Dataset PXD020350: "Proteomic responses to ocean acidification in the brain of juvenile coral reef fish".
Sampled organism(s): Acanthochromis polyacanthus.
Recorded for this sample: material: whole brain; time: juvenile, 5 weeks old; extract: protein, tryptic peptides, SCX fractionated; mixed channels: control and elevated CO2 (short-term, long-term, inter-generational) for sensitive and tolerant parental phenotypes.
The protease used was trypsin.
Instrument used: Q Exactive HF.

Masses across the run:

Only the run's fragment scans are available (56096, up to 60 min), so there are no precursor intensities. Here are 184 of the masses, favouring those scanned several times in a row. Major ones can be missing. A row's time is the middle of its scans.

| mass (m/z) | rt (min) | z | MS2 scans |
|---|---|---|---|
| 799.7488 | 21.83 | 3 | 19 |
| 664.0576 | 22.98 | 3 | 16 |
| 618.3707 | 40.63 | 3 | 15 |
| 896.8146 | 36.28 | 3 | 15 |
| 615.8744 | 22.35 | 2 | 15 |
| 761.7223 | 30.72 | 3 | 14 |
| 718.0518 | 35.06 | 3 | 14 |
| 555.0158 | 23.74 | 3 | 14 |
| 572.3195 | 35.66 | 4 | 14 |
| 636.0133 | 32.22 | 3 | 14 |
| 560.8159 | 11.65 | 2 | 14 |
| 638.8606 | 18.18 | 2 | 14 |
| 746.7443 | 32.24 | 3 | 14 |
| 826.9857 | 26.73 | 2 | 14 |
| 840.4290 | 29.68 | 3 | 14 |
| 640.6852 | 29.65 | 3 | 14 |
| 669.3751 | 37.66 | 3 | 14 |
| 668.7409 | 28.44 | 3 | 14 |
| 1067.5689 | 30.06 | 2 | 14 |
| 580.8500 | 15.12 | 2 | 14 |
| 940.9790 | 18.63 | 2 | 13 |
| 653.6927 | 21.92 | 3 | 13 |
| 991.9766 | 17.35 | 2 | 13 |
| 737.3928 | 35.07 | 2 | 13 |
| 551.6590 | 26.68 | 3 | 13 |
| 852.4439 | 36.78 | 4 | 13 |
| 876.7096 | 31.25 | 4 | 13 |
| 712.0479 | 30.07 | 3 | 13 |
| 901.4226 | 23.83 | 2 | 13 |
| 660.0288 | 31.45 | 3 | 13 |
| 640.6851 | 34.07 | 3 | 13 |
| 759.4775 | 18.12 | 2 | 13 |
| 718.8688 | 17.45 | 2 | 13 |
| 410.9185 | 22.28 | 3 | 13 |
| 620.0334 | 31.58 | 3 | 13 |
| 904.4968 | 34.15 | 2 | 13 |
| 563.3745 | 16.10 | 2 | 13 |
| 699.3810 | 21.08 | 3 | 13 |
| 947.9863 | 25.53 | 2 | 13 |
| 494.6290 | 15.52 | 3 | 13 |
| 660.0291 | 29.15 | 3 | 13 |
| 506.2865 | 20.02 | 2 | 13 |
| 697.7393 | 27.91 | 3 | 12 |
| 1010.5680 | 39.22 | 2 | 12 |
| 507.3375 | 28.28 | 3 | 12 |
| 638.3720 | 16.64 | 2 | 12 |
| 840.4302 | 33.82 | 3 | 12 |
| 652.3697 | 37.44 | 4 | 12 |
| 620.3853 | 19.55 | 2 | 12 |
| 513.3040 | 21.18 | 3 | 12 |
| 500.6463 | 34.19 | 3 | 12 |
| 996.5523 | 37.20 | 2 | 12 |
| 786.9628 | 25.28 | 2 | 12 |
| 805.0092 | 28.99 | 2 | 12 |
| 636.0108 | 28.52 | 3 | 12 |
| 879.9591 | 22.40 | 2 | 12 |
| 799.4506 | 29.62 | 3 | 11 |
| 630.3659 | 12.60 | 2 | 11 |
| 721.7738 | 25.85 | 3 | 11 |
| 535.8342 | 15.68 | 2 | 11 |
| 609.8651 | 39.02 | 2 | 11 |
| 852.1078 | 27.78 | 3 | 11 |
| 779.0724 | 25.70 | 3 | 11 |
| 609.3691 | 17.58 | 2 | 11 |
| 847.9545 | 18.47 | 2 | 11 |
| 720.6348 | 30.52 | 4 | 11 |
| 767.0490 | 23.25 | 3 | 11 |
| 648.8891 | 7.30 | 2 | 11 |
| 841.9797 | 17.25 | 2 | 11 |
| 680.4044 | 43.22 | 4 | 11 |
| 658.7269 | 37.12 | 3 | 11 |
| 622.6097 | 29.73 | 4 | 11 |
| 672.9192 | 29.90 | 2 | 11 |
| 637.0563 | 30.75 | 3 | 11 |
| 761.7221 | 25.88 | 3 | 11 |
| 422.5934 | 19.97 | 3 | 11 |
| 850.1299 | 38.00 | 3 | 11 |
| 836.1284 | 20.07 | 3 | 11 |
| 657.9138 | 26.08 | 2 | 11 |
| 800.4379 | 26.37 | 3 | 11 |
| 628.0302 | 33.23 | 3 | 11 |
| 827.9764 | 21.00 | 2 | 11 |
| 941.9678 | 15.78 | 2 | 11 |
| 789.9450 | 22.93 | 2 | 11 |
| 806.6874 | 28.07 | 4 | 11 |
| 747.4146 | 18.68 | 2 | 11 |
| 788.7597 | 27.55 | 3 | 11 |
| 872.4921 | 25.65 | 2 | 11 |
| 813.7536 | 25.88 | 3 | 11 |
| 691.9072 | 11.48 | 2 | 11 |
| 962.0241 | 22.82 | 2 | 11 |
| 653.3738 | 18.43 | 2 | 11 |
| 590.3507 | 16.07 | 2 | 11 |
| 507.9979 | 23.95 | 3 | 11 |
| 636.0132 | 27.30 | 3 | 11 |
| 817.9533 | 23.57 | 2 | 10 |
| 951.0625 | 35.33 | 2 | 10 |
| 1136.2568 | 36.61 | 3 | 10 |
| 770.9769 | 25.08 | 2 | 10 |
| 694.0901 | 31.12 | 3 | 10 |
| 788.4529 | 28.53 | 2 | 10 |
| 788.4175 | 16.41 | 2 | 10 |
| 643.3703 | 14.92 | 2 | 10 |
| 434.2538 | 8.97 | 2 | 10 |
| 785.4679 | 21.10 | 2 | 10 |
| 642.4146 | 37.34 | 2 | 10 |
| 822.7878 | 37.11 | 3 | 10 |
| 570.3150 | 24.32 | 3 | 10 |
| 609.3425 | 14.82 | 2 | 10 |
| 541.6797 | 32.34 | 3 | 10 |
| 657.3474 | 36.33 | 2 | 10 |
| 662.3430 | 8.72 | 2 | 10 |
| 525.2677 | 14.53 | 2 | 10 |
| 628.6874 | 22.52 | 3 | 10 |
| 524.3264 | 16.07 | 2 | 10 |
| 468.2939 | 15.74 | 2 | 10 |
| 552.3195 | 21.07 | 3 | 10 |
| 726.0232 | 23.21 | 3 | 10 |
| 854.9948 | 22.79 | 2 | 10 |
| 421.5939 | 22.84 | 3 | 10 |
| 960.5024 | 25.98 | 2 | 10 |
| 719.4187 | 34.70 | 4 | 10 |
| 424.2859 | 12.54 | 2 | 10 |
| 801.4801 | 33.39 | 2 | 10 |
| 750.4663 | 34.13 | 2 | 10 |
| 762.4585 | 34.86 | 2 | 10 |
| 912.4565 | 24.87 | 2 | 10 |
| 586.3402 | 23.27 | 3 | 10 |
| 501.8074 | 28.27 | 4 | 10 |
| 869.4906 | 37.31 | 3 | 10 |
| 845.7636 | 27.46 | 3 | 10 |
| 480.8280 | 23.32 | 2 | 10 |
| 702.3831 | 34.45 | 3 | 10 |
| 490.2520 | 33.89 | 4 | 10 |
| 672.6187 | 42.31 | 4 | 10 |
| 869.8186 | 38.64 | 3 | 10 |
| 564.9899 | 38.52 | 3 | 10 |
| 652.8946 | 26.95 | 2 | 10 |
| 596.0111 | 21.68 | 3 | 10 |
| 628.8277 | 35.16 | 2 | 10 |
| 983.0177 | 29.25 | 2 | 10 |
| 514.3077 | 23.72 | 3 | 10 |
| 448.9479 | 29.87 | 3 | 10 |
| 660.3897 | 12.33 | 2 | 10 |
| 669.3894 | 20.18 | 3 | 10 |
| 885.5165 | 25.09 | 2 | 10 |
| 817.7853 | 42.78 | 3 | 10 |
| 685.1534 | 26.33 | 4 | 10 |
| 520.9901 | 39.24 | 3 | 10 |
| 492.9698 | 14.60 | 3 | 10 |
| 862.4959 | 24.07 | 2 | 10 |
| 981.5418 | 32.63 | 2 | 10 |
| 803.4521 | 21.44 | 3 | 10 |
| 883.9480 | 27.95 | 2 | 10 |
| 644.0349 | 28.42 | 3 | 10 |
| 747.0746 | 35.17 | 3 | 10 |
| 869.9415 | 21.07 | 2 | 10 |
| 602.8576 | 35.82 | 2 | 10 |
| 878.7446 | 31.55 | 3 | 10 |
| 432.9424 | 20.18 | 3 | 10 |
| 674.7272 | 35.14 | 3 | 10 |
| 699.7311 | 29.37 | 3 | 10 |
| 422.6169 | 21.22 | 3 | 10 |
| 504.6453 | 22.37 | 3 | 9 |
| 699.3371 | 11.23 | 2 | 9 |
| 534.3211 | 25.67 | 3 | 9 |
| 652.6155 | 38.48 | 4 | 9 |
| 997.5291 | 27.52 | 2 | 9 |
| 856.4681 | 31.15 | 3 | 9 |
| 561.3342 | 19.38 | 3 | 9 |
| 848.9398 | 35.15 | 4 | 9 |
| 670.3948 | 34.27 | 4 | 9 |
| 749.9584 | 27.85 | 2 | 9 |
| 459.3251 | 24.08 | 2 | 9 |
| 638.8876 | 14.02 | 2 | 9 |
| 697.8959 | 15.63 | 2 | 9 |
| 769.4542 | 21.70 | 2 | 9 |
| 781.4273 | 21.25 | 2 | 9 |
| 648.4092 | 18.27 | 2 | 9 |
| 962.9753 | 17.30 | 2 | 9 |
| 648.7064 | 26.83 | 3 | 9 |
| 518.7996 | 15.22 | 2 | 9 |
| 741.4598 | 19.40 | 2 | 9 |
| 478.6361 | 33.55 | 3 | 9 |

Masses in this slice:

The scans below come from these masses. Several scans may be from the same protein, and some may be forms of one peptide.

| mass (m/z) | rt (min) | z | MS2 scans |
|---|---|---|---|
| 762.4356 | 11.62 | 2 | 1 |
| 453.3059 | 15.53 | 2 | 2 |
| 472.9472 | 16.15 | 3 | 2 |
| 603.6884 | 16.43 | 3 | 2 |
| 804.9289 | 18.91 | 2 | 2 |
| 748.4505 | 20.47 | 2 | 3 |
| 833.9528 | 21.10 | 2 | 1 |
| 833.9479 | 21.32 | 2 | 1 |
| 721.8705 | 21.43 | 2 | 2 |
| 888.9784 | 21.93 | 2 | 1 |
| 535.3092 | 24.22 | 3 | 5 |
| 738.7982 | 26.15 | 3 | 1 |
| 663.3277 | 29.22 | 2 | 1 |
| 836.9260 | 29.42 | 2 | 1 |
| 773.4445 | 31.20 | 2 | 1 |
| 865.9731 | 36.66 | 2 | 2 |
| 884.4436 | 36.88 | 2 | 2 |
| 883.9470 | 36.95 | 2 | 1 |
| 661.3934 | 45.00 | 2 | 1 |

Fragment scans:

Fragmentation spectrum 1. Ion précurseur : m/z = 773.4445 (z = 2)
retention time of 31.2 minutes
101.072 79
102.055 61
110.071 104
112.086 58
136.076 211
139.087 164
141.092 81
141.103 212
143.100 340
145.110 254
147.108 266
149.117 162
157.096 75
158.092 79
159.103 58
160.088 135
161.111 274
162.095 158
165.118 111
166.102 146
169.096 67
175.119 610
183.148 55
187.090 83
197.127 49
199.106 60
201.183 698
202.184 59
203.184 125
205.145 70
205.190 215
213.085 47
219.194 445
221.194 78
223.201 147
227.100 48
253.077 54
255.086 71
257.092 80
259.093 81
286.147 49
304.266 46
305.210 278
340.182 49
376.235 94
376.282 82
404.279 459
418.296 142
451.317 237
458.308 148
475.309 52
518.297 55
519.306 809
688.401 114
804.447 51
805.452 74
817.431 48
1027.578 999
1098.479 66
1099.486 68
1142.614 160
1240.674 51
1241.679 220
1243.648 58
Best candidate: [iTRAQ8plex]-VDPLETELGIR
Est. probability: 99%
Protein: Ubiquitin-protein ligase E3A (A0A3Q1HZE2)
Ion assignments:
175.119 y1
458.308 y4
688.401 y6
817.431 y7
1027.578 y9
1142.614 y10
404.279 b1
519.306 b2
158.092 y1-NH3
1240.674 b9-H2O
376.282 a1
102.055 imm E
112.086 imm R-NH3
305.210 whole tag

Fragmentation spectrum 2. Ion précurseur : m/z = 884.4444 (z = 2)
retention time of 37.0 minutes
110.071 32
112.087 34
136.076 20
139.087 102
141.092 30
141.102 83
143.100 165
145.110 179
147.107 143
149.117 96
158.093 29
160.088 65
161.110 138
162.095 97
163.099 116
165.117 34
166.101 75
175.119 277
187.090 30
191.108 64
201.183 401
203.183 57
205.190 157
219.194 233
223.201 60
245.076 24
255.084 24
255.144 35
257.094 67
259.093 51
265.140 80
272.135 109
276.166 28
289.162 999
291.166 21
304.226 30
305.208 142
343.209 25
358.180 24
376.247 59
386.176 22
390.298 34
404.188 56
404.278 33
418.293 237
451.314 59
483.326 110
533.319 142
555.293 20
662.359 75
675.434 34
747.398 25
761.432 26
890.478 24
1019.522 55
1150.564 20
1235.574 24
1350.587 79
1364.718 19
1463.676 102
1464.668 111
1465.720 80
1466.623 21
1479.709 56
Best candidate: [iTRAQ8plex]-IDEVEEMLTN[Deamidated]NR
Est. probability: 99%
Protein: NADH dehydrogenase [ubiquinone] iron-sulfur protein 2, mitochondrial (A0A3Q1FHL1)
Ion assignments:
175.119 y1
289.162 y2
404.188 y3
1235.574 y10
1350.587 y11
418.293 b1
533.319 b2
662.359 b3
761.432 b4
890.478 b5
1019.522 b6
1150.564 b7
1364.718 b9
1479.709 b10
158.093 y1-NH3
272.135 y2-NH3
386.176 y3-H2O
390.298 a1
112.087 imm R-NH3

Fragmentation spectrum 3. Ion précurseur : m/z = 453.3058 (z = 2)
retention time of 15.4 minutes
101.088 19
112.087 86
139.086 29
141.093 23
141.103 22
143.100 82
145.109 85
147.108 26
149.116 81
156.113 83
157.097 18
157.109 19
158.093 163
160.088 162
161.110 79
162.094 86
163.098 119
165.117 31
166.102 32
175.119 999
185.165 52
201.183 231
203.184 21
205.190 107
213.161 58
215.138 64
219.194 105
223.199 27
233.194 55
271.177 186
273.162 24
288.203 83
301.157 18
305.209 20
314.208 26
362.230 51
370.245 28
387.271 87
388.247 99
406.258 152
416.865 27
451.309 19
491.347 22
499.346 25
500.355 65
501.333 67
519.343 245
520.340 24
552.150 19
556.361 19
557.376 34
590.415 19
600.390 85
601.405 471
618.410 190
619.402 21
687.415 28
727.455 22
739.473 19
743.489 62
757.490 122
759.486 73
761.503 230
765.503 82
Best candidate: none found

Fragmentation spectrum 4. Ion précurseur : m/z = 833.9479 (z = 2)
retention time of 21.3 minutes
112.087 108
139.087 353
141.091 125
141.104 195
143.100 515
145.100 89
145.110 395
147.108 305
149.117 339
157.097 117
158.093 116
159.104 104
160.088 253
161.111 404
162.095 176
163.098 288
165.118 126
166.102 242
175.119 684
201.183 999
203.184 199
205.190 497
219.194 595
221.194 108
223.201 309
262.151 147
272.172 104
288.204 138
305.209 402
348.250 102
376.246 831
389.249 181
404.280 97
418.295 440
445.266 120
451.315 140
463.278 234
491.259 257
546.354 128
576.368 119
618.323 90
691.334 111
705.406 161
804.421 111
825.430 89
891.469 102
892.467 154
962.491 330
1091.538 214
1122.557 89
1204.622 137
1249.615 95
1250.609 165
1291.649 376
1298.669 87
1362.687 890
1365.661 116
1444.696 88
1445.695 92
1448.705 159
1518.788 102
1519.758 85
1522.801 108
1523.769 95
Best candidate: [iTRAQ8plex]-ASLEGTLAETQSR
Est. probability: 99%
Protein: Keratin, type I cytoskeletal 13-like (A0A3Q1FDP8) (or a close relative)
Ion assignments:
175.119 y1
262.151 y2
491.259 y4
691.334 y6
804.421 y7
962.491 y9
1091.538 y10
1204.622 y11
1291.649 y12
376.246 b1
463.278 b2
576.368 b3
705.406 b4
158.093 y1-NH3
445.266 b2-H2O
348.250 a1
825.430 parent-NH3^2
112.087 imm R-NH3

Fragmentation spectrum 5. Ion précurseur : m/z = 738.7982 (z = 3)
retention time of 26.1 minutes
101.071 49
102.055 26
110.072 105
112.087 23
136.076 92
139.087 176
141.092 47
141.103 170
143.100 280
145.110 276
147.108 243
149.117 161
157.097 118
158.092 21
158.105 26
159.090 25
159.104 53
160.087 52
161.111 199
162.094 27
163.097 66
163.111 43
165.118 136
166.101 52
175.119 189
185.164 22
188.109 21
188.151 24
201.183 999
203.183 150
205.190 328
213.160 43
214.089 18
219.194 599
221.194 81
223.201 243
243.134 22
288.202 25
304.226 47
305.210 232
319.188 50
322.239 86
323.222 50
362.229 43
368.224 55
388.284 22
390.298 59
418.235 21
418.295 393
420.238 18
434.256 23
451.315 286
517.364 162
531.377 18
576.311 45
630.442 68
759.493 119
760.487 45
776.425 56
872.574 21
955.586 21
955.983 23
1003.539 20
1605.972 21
Best candidate: [iTRAQ8plex]-LVLELSGESVK[iTRAQ8plex]K[iTRAQ8plex]
Est. probability: 99%
Protein: NADH dehydrogenase [ubiquinone] iron-sulfur protein 2, mitochondrial (A0A3Q1FHL1)
Ion assignments:
451.315 y1
418.295 b1
517.364 b2
630.442 b3
759.493 b4
872.574 b5
390.298 a1
102.055 imm E
305.210 whole tag

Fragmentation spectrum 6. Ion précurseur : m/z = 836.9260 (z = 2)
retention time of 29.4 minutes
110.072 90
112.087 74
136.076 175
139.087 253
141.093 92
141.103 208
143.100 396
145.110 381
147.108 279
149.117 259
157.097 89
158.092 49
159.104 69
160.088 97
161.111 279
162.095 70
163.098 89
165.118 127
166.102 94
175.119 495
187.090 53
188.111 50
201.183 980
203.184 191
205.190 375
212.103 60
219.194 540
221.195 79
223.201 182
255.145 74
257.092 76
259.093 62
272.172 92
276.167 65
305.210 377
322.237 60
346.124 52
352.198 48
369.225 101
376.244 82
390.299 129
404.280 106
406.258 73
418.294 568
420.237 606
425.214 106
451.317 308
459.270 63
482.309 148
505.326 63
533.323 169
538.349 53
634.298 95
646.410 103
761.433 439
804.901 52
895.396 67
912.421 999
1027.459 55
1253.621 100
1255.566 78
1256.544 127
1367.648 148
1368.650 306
Best candidate: [iTRAQ8plex]-DLLDPNFESYR
Est. probability: 99%
Protein: NudC domain containing 1 (A0A3Q1FQY6)
Ion assignments:
175.119 y1
425.214 y3
912.421 y7
1027.459 y8
1253.621 y10
420.237 b1
533.323 b2
646.410 b3
761.433 b4
158.092 y1-NH3
895.396 y7-NH3
505.326 a2
112.087 imm R-NH3
136.076 imm Y
305.210 whole tag

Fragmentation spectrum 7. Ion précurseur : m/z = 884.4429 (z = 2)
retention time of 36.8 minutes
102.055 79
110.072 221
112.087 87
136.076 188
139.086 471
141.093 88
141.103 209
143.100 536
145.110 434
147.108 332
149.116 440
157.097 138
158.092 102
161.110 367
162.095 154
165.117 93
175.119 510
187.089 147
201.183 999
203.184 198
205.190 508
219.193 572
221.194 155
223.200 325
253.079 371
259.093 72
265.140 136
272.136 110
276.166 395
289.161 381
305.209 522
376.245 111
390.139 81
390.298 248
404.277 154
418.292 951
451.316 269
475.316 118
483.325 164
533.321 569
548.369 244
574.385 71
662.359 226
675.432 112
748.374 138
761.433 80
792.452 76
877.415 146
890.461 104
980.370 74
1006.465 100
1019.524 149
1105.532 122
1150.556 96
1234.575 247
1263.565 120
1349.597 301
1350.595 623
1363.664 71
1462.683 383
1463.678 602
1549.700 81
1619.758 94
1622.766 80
Best candidate: [iTRAQ8plex]-IDEVEEMLTNNR selected as M+1
Est. probability: 99%
Protein: NADH dehydrogenase [ubiquinone] iron-sulfur protein 2, mitochondrial (A0A3Q1FHL1)
Ion assignments:
175.119 y1
289.161 y2
748.374 y6
877.415 y7
1006.465 y8
1105.532 y9
1234.575 y10
1349.597 y11
418.292 b1
533.321 b2
662.359 b3
761.433 b4
890.461 b5
1019.524 b6
1150.556 b7
158.092 y1-NH3
272.136 y2-NH3
390.298 a1
102.055 imm E
112.087 imm R-NH3
305.209 whole tag
1350.595 y11 13C

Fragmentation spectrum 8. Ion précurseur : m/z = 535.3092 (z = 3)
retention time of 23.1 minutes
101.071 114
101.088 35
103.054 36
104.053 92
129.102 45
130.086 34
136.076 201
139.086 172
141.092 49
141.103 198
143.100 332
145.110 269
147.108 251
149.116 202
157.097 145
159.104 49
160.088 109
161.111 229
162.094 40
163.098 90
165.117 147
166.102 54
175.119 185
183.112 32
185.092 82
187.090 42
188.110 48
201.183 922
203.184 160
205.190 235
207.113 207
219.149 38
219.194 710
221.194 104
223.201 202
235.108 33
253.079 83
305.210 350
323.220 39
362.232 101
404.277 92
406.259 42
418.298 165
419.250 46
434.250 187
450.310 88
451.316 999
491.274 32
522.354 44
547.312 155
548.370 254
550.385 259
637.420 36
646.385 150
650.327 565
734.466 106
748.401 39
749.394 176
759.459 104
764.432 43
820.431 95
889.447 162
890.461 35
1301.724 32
Best candidate: [iTRAQ8plex]-ETDVASFVK[iTRAQ8plex]
Est. probability: 99%
Protein: mitogen-activated protein kinase kinase (A0A3Q1EGX8)
Ion assignments:
451.316 y1
550.385 y2
434.250 b1
650.327 b3
749.394 b4
820.431 b5
889.447 b6-H2O
406.259 a1
305.210 whole tag

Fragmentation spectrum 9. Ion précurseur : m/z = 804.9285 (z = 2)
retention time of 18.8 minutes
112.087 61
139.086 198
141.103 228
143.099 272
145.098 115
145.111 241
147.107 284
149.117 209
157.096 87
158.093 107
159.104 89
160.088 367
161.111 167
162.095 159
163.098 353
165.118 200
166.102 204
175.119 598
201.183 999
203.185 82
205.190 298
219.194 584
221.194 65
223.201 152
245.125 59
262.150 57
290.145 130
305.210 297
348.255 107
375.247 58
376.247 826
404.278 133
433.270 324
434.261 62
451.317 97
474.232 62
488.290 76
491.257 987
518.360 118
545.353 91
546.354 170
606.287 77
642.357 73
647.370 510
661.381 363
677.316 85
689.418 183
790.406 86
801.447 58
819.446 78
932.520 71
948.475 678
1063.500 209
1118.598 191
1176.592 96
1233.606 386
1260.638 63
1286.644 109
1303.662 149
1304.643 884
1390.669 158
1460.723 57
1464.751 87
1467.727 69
Best candidate: [iTRAQ8plex]-AGLDGTLADTQSR
Est. probability: 99%
Protein: a variant or close relative of Keratin, type I cytoskeletal 13-like (A0A3Q1FDP8)
Ion assignments:
175.119 y1
262.150 y2
491.257 y4
606.287 y5
677.316 y6
790.406 y7
948.475 y9
1063.500 y10
1176.592 y11
1233.606 y12
376.247 b1
433.270 b2
546.354 b3
661.381 b4
819.446 b6
1118.598 b9
158.093 y1-NH3
245.125 y2-NH3
474.232 y4-NH3
801.447 b6-H2O
348.255 a1
518.360 a3
112.087 imm R-NH3
305.210 whole tag

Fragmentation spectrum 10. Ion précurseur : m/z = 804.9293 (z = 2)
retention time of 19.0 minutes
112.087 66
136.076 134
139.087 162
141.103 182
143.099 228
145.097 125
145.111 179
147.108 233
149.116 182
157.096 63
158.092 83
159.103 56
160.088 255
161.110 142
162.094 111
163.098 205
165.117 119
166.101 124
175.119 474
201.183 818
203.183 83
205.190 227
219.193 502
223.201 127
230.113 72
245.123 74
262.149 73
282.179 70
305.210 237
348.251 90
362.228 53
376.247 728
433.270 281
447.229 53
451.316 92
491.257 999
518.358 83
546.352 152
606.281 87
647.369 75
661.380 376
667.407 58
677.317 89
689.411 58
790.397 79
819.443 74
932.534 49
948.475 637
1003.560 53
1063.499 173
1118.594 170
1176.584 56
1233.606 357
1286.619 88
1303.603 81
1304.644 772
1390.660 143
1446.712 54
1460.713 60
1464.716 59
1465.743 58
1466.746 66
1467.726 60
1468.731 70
Same precursor as scan 9 and at about the same time. Recurring here: scan 9's y4, y5, y6, y7, y9, y10, y11 and y12.
Best candidate: [iTRAQ8plex]-AGLDGTLADTQSR
Est. probability: 99%
Protein: a variant or close relative of Keratin, type I cytoskeletal 13-like (A0A3Q1FDP8)
Ion assignments:
175.119 y1
262.149 y2
491.257 y4
606.281 y5
677.317 y6
790.397 y7
948.475 y9
1063.499 y10
1176.584 y11
1233.606 y12
376.247 b1
433.270 b2
546.352 b3
661.380 b4
819.443 b6
932.534 b7
1003.560 b8
1118.594 b9
158.092 y1-NH3
245.123 y2-NH3
348.251 a1
518.358 a3
230.113 int. TQ
112.087 imm R-NH3
305.210 whole tag

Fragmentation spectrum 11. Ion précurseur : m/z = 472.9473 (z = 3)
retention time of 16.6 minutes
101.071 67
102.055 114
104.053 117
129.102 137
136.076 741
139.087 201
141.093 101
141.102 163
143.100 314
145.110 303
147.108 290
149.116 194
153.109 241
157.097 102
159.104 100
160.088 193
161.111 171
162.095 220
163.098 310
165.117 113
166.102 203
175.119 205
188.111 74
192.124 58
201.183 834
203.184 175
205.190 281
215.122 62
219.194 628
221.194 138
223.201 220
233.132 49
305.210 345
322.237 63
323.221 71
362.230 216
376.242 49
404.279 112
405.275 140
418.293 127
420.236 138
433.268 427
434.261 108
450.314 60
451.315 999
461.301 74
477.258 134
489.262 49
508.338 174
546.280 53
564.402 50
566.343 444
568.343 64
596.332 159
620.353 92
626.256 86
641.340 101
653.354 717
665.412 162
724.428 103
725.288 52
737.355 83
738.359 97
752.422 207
Best candidate: [iTRAQ8plex]-GAYGVVDK[iTRAQ8plex]
Est. probability: 99%
Protein: mitogen-activated protein kinase kinase (A0A3Q1EGX8)
Ion assignments:
451.315 y1
566.343 y2
665.412 y3
362.230 b1
433.268 b2
596.332 b3
653.354 b4
752.422 b5
405.275 a2
568.343 a3
724.428 a5
136.076 imm Y
305.210 whole tag

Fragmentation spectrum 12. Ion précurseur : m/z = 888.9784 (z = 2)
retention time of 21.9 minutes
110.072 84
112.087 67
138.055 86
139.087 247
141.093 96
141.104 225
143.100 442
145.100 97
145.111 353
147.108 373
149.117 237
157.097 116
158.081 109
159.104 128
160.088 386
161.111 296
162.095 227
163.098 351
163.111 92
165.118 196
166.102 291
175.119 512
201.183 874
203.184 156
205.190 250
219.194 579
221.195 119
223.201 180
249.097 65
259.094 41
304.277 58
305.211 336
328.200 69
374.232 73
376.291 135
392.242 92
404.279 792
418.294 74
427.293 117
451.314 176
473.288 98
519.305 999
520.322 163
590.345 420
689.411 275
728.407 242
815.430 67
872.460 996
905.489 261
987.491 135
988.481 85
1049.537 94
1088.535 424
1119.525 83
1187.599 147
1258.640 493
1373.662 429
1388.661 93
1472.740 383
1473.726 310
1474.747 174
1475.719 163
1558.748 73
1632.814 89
Best candidate: [iTRAQ8plex]-VDAVTDGSPASGAGLR
Est. probability: 90%
Protein: 26S proteasome non-ATPase regulatory subunit 9 (A0A3Q1FV71)
Ion assignments:
175.119 y1
473.288 y5
728.407 y8
815.430 y9
872.460 y10
987.491 y11
1088.535 y12
1187.599 y13
1258.640 y14
1373.662 y15
404.279 b1
519.305 b2
590.345 b3
689.411 b4
905.489 b6
1049.537 b8
328.200 y3-NH3
376.291 a1
112.087 imm R-NH3
305.211 whole tag

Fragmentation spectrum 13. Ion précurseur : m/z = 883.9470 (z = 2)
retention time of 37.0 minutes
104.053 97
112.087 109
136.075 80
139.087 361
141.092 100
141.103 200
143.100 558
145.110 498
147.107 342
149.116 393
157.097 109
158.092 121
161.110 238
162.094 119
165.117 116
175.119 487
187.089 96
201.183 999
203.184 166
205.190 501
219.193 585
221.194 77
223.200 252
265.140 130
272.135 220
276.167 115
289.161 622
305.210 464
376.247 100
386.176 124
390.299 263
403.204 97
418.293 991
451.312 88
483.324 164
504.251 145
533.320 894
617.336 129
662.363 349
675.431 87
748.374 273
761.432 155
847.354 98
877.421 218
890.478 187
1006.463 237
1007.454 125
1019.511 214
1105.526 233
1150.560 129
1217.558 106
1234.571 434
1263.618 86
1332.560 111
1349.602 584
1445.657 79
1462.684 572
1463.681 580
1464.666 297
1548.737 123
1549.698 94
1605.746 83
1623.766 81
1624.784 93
Compared with scan 2, the neutral mass is about 0.99 Da lighter. The peaks in common include scan 2's b2, b3, b4, b5, b6, b7, y1 and y2. Shifted by that mass: that scan's y3 to 403.204, y10 to 1234.571, y11 to 1349.602.
Best candidate: [iTRAQ8plex]-IDEVEEMLTNNR
Est. probability: 99%
Protein: NADH dehydrogenase [ubiquinone] iron-sulfur protein 2, mitochondrial (A0A3Q1FHL1)
Ion assignments:
175.119 y1
289.161 y2
403.204 y3
504.251 y4
617.336 y5
748.374 y6
877.421 y7
1006.463 y8
1105.526 y9
1234.571 y10
1349.602 y11
418.293 b1
533.320 b2
662.363 b3
761.432 b4
890.478 b5
1019.511 b6
1150.560 b7
158.092 y1-NH3
272.135 y2-NH3
386.176 y3-NH3
1217.558 y10-NH3
1332.560 y11-NH3
390.299 a1
104.053 imm M
112.087 imm R-NH3
305.210 whole tag

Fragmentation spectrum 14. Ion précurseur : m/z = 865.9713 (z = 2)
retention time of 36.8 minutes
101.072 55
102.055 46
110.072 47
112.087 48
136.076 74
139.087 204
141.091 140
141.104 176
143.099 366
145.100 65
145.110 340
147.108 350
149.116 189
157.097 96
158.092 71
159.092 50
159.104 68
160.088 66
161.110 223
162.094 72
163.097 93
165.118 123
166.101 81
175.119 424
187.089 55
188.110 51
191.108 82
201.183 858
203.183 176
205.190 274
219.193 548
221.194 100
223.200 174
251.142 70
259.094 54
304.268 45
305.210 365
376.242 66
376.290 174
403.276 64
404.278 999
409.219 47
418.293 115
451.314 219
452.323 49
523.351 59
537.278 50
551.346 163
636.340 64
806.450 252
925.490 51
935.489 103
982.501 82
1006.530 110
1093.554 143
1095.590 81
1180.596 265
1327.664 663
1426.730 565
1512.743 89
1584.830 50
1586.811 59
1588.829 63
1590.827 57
Best candidate: [iTRAQ8plex]-VFSSAEGLVQSFR
Est. probability: 99%
Protein: Ubiquitin-protein ligase E3A (A0A3Q1HZE2)
Ion assignments:
175.119 y1
409.219 y3
537.278 y4
636.340 y5
806.450 y7
935.489 y8
1006.530 y9
1093.554 y10
1180.596 y11
1327.664 y12
404.278 b1
551.346 b2
925.490 b6
982.501 b7
1095.590 b8
158.092 y1-NH3
376.290 a1
523.351 a2
101.072 imm Q
102.055 imm E
112.087 imm R-NH3
305.210 whole tag

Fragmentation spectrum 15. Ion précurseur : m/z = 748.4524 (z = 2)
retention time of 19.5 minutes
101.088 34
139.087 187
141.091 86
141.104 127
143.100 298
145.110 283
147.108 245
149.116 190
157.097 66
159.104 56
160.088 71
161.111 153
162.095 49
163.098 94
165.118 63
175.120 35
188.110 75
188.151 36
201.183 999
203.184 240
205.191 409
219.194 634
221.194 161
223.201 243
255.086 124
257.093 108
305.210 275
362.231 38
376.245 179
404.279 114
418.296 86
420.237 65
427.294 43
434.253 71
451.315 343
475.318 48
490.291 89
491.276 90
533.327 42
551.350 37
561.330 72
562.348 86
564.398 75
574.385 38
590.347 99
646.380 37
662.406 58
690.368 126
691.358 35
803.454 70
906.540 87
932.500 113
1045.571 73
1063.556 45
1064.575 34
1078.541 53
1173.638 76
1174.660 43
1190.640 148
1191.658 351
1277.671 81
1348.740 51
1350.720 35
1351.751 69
Best candidate: [iTRAQ8plex]-ANAELELK[iTRAQ8plex]
Est. probability: 90%
Protein: Keratin, type I cytoskeletal 13-like (A0A3Q1FDP8) (or a close relative)
Ion assignments:
451.315 y1
564.398 y2
376.245 b1
490.291 b2
561.330 b3
690.368 b4
803.454 b5
932.500 b6
1045.571 b7
533.327 a3
305.210 whole tag

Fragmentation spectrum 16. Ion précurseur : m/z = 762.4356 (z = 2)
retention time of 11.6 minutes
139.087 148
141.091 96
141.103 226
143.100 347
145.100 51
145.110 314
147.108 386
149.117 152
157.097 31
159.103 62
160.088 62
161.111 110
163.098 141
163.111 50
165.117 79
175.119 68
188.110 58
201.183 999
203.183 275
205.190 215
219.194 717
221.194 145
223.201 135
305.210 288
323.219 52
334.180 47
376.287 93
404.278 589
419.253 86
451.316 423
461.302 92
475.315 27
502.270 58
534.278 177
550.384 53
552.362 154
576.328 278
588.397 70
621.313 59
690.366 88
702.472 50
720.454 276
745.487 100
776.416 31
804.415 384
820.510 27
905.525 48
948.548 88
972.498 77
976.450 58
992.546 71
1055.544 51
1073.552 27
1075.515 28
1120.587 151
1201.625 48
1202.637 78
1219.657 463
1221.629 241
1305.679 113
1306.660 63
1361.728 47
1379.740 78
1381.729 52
Best candidate: [iTRAQ8plex]-VGDNNPATK[iTRAQ8plex]
Est. probability: 99%
Protein: Claudin (A0A3Q1G4I5)
Ion assignments:
451.316 y1
552.362 y2
720.454 y4
948.548 y6
1120.587 y8
404.278 b1
461.302 b2
576.328 b3
690.366 b4
804.415 b5
972.498 b7
1073.552 b8
1055.544 b8-H2O
376.287 a1
776.416 a5
305.210 whole tag
Likely interfering peptide: [iTRAQ8plex]-NDSPEEVK[iTRAQ8plex], charge 2, m/z 763.42; its peaks: b2 534.278, y2 550.384, b3 621.313, y5 905.525, b6 976.450, b7 1075.515

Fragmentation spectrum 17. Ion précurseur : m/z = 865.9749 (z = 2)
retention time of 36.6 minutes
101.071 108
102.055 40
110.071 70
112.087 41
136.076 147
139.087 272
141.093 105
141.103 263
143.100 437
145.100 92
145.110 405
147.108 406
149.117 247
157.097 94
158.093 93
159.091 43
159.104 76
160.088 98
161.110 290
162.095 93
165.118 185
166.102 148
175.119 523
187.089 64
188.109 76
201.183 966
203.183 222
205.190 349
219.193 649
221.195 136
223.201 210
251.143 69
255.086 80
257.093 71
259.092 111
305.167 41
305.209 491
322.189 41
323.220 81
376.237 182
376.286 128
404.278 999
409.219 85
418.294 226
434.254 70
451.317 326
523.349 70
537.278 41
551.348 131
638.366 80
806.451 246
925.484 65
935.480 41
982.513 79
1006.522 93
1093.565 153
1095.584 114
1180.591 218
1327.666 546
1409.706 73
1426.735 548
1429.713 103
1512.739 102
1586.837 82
The same precursor as scan 14 and at about the same time. The peaks in common include scan 14's y3, y4, y7, y8, y9, y10, y11 and y12.
Best candidate: [iTRAQ8plex]-VFSSAEGLVQSFR
Est. probability: 99%
Protein: Ubiquitin-protein ligase E3A (A0A3Q1HZE2)
Ion assignments:
175.119 y1
322.189 y2
409.219 y3
537.278 y4
806.451 y7
935.480 y8
1006.522 y9
1093.565 y10
1180.591 y11
1327.666 y12
404.278 b1
551.348 b2
925.484 b6
982.513 b7
1095.584 b8
158.093 y1-NH3
305.167 y2-NH3
376.286 a1
523.349 a2
101.071 imm Q
102.055 imm E
112.087 imm R-NH3

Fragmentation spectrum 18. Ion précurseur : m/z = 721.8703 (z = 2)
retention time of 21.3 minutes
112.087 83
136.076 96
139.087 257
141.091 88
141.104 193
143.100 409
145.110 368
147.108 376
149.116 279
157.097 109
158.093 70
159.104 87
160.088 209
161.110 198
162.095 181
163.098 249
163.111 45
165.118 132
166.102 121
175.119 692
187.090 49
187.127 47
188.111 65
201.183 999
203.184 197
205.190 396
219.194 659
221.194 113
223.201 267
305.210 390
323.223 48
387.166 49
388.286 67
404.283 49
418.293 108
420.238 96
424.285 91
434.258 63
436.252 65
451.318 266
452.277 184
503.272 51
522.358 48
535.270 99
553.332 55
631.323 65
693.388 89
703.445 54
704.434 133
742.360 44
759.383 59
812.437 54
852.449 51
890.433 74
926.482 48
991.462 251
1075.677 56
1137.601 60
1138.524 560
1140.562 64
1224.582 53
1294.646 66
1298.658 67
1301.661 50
Best candidate: [iTRAQ8plex]-FTMQNLNDR
Est. probability: 99%
Protein: Keratin, type I cytoskeletal 13-like (A0A3Q1FDP8) (or a close relative)
Ion assignments:
175.119 y1
631.323 y5
759.383 y6
890.433 y7
991.462 y8
452.277 b1
553.332 b2
812.437 b4
926.482 b5
158.093 y1-NH3
387.166 y3-NH3
742.360 y6-NH3
424.285 a1
112.087 imm R-NH3

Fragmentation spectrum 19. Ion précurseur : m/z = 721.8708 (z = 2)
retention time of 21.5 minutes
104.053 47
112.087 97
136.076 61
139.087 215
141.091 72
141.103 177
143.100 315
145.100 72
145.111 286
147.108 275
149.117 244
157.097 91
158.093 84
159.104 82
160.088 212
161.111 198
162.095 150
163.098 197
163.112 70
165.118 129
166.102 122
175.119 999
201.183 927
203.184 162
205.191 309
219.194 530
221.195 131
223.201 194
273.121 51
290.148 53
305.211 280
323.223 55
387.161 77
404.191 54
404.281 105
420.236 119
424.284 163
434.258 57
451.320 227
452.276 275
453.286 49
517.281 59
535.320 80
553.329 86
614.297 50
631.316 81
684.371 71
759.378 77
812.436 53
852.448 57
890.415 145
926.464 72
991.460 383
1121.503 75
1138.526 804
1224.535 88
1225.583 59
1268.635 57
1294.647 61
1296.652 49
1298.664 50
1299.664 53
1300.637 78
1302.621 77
The same precursor as scan 18 and at about the same time. Shared peaks include scan 18's b2, b4, b5, y1, y5, y6, y7 and y8.
Best candidate: [iTRAQ8plex]-FTMQNLNDR
Est. probability: 99%
Protein: Keratin, type I cytoskeletal 13-like (A0A3Q1FDP8) (or a close relative)
Ion assignments:
175.119 y1
290.148 y2
404.191 y3
517.281 y4
631.316 y5
759.378 y6
890.415 y7
991.460 y8
452.276 b1
553.329 b2
684.371 b3
812.436 b4
926.464 b5
1268.635 b8
158.093 y1-NH3
273.121 y2-NH3
387.161 y3-NH3
614.297 y5-NH3
535.320 b2-H2O
424.284 a1
104.053 imm M
112.087 imm R-NH3
305.211 whole tag

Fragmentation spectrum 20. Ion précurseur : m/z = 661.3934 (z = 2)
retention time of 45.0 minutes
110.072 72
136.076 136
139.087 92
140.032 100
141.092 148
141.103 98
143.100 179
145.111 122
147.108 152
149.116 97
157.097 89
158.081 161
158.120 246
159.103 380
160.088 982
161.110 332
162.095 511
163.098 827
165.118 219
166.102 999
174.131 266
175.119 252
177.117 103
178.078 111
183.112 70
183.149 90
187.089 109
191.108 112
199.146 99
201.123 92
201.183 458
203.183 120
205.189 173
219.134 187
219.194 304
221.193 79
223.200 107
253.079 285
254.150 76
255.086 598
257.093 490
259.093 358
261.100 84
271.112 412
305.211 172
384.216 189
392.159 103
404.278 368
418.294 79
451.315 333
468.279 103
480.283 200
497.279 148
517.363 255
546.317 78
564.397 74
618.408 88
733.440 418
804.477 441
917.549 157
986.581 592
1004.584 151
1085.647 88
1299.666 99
Best candidate: [iTRAQ8plex]-VLTDALSVLS
Est. probability: 99%
Protein: Tyrosine 3-monooxygenase (A0A3Q1F1J9)
Ion assignments:
219.134 y2
404.278 b1
517.363 b2
618.408 b3
733.440 b4
804.477 b5
917.549 b6
1004.584 b7
201.123 y2-H2O
986.581 b7-H2O
1085.647 b8-H2O
305.211 whole tag

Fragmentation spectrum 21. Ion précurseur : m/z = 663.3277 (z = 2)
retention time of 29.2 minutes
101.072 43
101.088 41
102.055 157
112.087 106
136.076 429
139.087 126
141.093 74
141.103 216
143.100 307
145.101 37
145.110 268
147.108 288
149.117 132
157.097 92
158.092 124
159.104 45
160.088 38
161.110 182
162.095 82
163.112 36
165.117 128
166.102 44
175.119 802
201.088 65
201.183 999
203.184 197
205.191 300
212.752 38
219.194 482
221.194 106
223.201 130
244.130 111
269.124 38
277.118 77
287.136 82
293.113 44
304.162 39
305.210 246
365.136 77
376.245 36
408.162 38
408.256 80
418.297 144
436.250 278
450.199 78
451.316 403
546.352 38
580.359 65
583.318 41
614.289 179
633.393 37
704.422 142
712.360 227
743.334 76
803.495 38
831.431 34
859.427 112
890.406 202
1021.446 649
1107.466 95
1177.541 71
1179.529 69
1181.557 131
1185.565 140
Best candidate: [iTRAQ8plex]-MFEFYER
Est. probability: 99%
Protein: NADH dehydrogenase [ubiquinone] iron-sulfur protein 2, mitochondrial (A0A3Q1FHL1)
Ion assignments:
175.119 y1
304.162 y2
614.289 y4
743.334 y5
890.406 y6
436.250 b1
583.318 b2
712.360 b3
859.427 b4
158.092 y1-NH3
287.136 y2-NH3
450.199 y3-NH3
408.256 a1
831.431 a4
102.055 imm E
112.087 imm R-NH3
136.076 imm Y
305.210 whole tag

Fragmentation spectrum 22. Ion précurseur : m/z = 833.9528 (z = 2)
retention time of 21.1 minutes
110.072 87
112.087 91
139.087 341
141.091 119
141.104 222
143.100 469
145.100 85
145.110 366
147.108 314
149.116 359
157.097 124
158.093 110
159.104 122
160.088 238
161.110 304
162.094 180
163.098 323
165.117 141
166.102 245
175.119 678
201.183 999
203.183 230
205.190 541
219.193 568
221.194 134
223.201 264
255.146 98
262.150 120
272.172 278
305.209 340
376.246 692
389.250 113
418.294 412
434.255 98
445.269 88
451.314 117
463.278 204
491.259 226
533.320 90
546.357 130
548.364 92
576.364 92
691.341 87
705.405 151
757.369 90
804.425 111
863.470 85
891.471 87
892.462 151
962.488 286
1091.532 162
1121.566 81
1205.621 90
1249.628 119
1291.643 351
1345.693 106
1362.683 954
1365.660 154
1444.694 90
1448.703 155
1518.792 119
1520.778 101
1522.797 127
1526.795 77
Same precursor as scan 4 and at about the same time. The peaks in common include that scan's y1, y2, y4, y6, y7, y9, y10 and y12.
Best candidate: [iTRAQ8plex]-ASLEGTLAETQSR
Est. probability: 99%
Protein: Keratin, type I cytoskeletal 13-like (A0A3Q1FDP8) (or a close relative)
Ion assignments:
175.119 y1
262.150 y2
491.259 y4
691.341 y6
804.425 y7
962.488 y9
1091.532 y10
1291.643 y12
376.246 b1
463.278 b2
576.364 b3
705.405 b4
863.470 b6
158.093 y1-NH3
445.269 b2-H2O
548.364 a3
112.087 imm R-NH3

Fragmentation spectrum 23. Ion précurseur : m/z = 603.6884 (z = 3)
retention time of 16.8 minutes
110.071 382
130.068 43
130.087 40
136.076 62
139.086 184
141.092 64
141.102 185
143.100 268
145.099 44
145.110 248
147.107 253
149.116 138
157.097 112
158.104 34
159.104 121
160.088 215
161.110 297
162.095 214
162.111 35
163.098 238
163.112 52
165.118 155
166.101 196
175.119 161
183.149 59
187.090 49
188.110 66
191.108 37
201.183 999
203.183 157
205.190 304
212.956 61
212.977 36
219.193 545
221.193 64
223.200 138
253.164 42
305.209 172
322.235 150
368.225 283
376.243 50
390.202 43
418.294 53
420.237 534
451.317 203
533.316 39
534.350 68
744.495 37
Best candidate: unassigned

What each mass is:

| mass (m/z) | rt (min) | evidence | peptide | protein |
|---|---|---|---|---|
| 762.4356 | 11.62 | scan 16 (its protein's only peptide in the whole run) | [iTRAQ8plex]-VGDNNPATK[iTRAQ8plex] | Claudin (A0A3Q1G4I5) (rests on one peptide) |
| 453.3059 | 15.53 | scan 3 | unknown | - |
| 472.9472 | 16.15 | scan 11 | [iTRAQ8plex]-GAYGVVDK[iTRAQ8plex] | mitogen-activated protein kinase kinase (A0A3Q1EGX8) |
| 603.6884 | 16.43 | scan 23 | unknown | - |
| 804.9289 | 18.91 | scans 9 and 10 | [iTRAQ8plex]-AGLDGTLADTQSR | a variant or close relative of Keratin, type I cytoskeletal 13-like (A0A3Q1FDP8) |
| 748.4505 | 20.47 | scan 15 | [iTRAQ8plex]-ANAELELK[iTRAQ8plex] | Keratin, type I cytoskeletal 13-like (A0A3Q1FDP8) (or a close relative) |
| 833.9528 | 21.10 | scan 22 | [iTRAQ8plex]-ASLEGTLAETQSR | Keratin, type I cytoskeletal 13-like (A0A3Q1FDP8) (or a close relative) |
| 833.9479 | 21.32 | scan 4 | [iTRAQ8plex]-ASLEGTLAETQSR | Keratin, type I cytoskeletal 13-like (A0A3Q1FDP8) (or a close relative) |
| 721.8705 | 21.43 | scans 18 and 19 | [iTRAQ8plex]-FTMQNLNDR | Keratin, type I cytoskeletal 13-like (A0A3Q1FDP8) (or a close relative) |
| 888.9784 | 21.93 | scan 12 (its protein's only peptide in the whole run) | [iTRAQ8plex]-VDAVTDGSPASGAGLR | 26S proteasome non-ATPase regulatory subunit 9 (A0A3Q1FV71) (rests on one peptide) |
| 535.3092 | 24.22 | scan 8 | [iTRAQ8plex]-ETDVASFVK[iTRAQ8plex] | mitogen-activated protein kinase kinase (A0A3Q1EGX8) |
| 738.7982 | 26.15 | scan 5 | [iTRAQ8plex]-LVLELSGESVK[iTRAQ8plex]K[iTRAQ8plex] | NADH dehydrogenase [ubiquinone] iron-sulfur protein 2, mitochondrial (A0A3Q1FHL1) |
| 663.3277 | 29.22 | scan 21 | [iTRAQ8plex]-MFEFYER | NADH dehydrogenase [ubiquinone] iron-sulfur protein 2, mitochondrial (A0A3Q1FHL1) |
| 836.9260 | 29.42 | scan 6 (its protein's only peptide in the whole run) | [iTRAQ8plex]-DLLDPNFESYR | NudC domain containing 1 (A0A3Q1FQY6) (rests on one peptide) |
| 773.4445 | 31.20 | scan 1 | [iTRAQ8plex]-VDPLETELGIR | Ubiquitin-protein ligase E3A (A0A3Q1HZE2) |
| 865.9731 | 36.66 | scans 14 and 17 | [iTRAQ8plex]-VFSSAEGLVQSFR | Ubiquitin-protein ligase E3A (A0A3Q1HZE2) |
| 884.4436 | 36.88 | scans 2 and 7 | [iTRAQ8plex]-IDEVEEMLTNNR selected as M+1 | NADH dehydrogenase [ubiquinone] iron-sulfur protein 2, mitochondrial (A0A3Q1FHL1) |
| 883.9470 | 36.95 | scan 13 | [iTRAQ8plex]-IDEVEEMLTNNR | NADH dehydrogenase [ubiquinone] iron-sulfur protein 2, mitochondrial (A0A3Q1FHL1) |
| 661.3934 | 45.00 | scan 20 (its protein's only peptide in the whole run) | [iTRAQ8plex]-VLTDALSVLS | Tyrosine 3-monooxygenase (A0A3Q1F1J9) (rests on one peptide) |

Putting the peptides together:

- Scans 1, 14 and 17: 2 peptides of Ubiquitin-protein ligase E3A (A0A3Q1HZE2). These scans cover residues 172-184 and 443-453 of its 893 residues.
- Scans 2, 5, 7, 13 and 21: 3 peptides of NADH dehydrogenase [ubiquinone] iron-sulfur protein 2, mitochondrial (A0A3Q1FHL1). These scans cover residues 100-111, 213-219 and 258-269 of its 469 residues.
- Scans 4, 9, 10, 15, 18, 19 and 22: 4 peptides of Keratin, type I cytoskeletal 13-like (A0A3Q1FDP8) or of its close relatives.
- Scans 8 and 11: 2 peptides of mitogen-activated protein kinase kinase (A0A3Q1EGX8). These scans cover residues 72-79 and 332-340 of its 345 residues.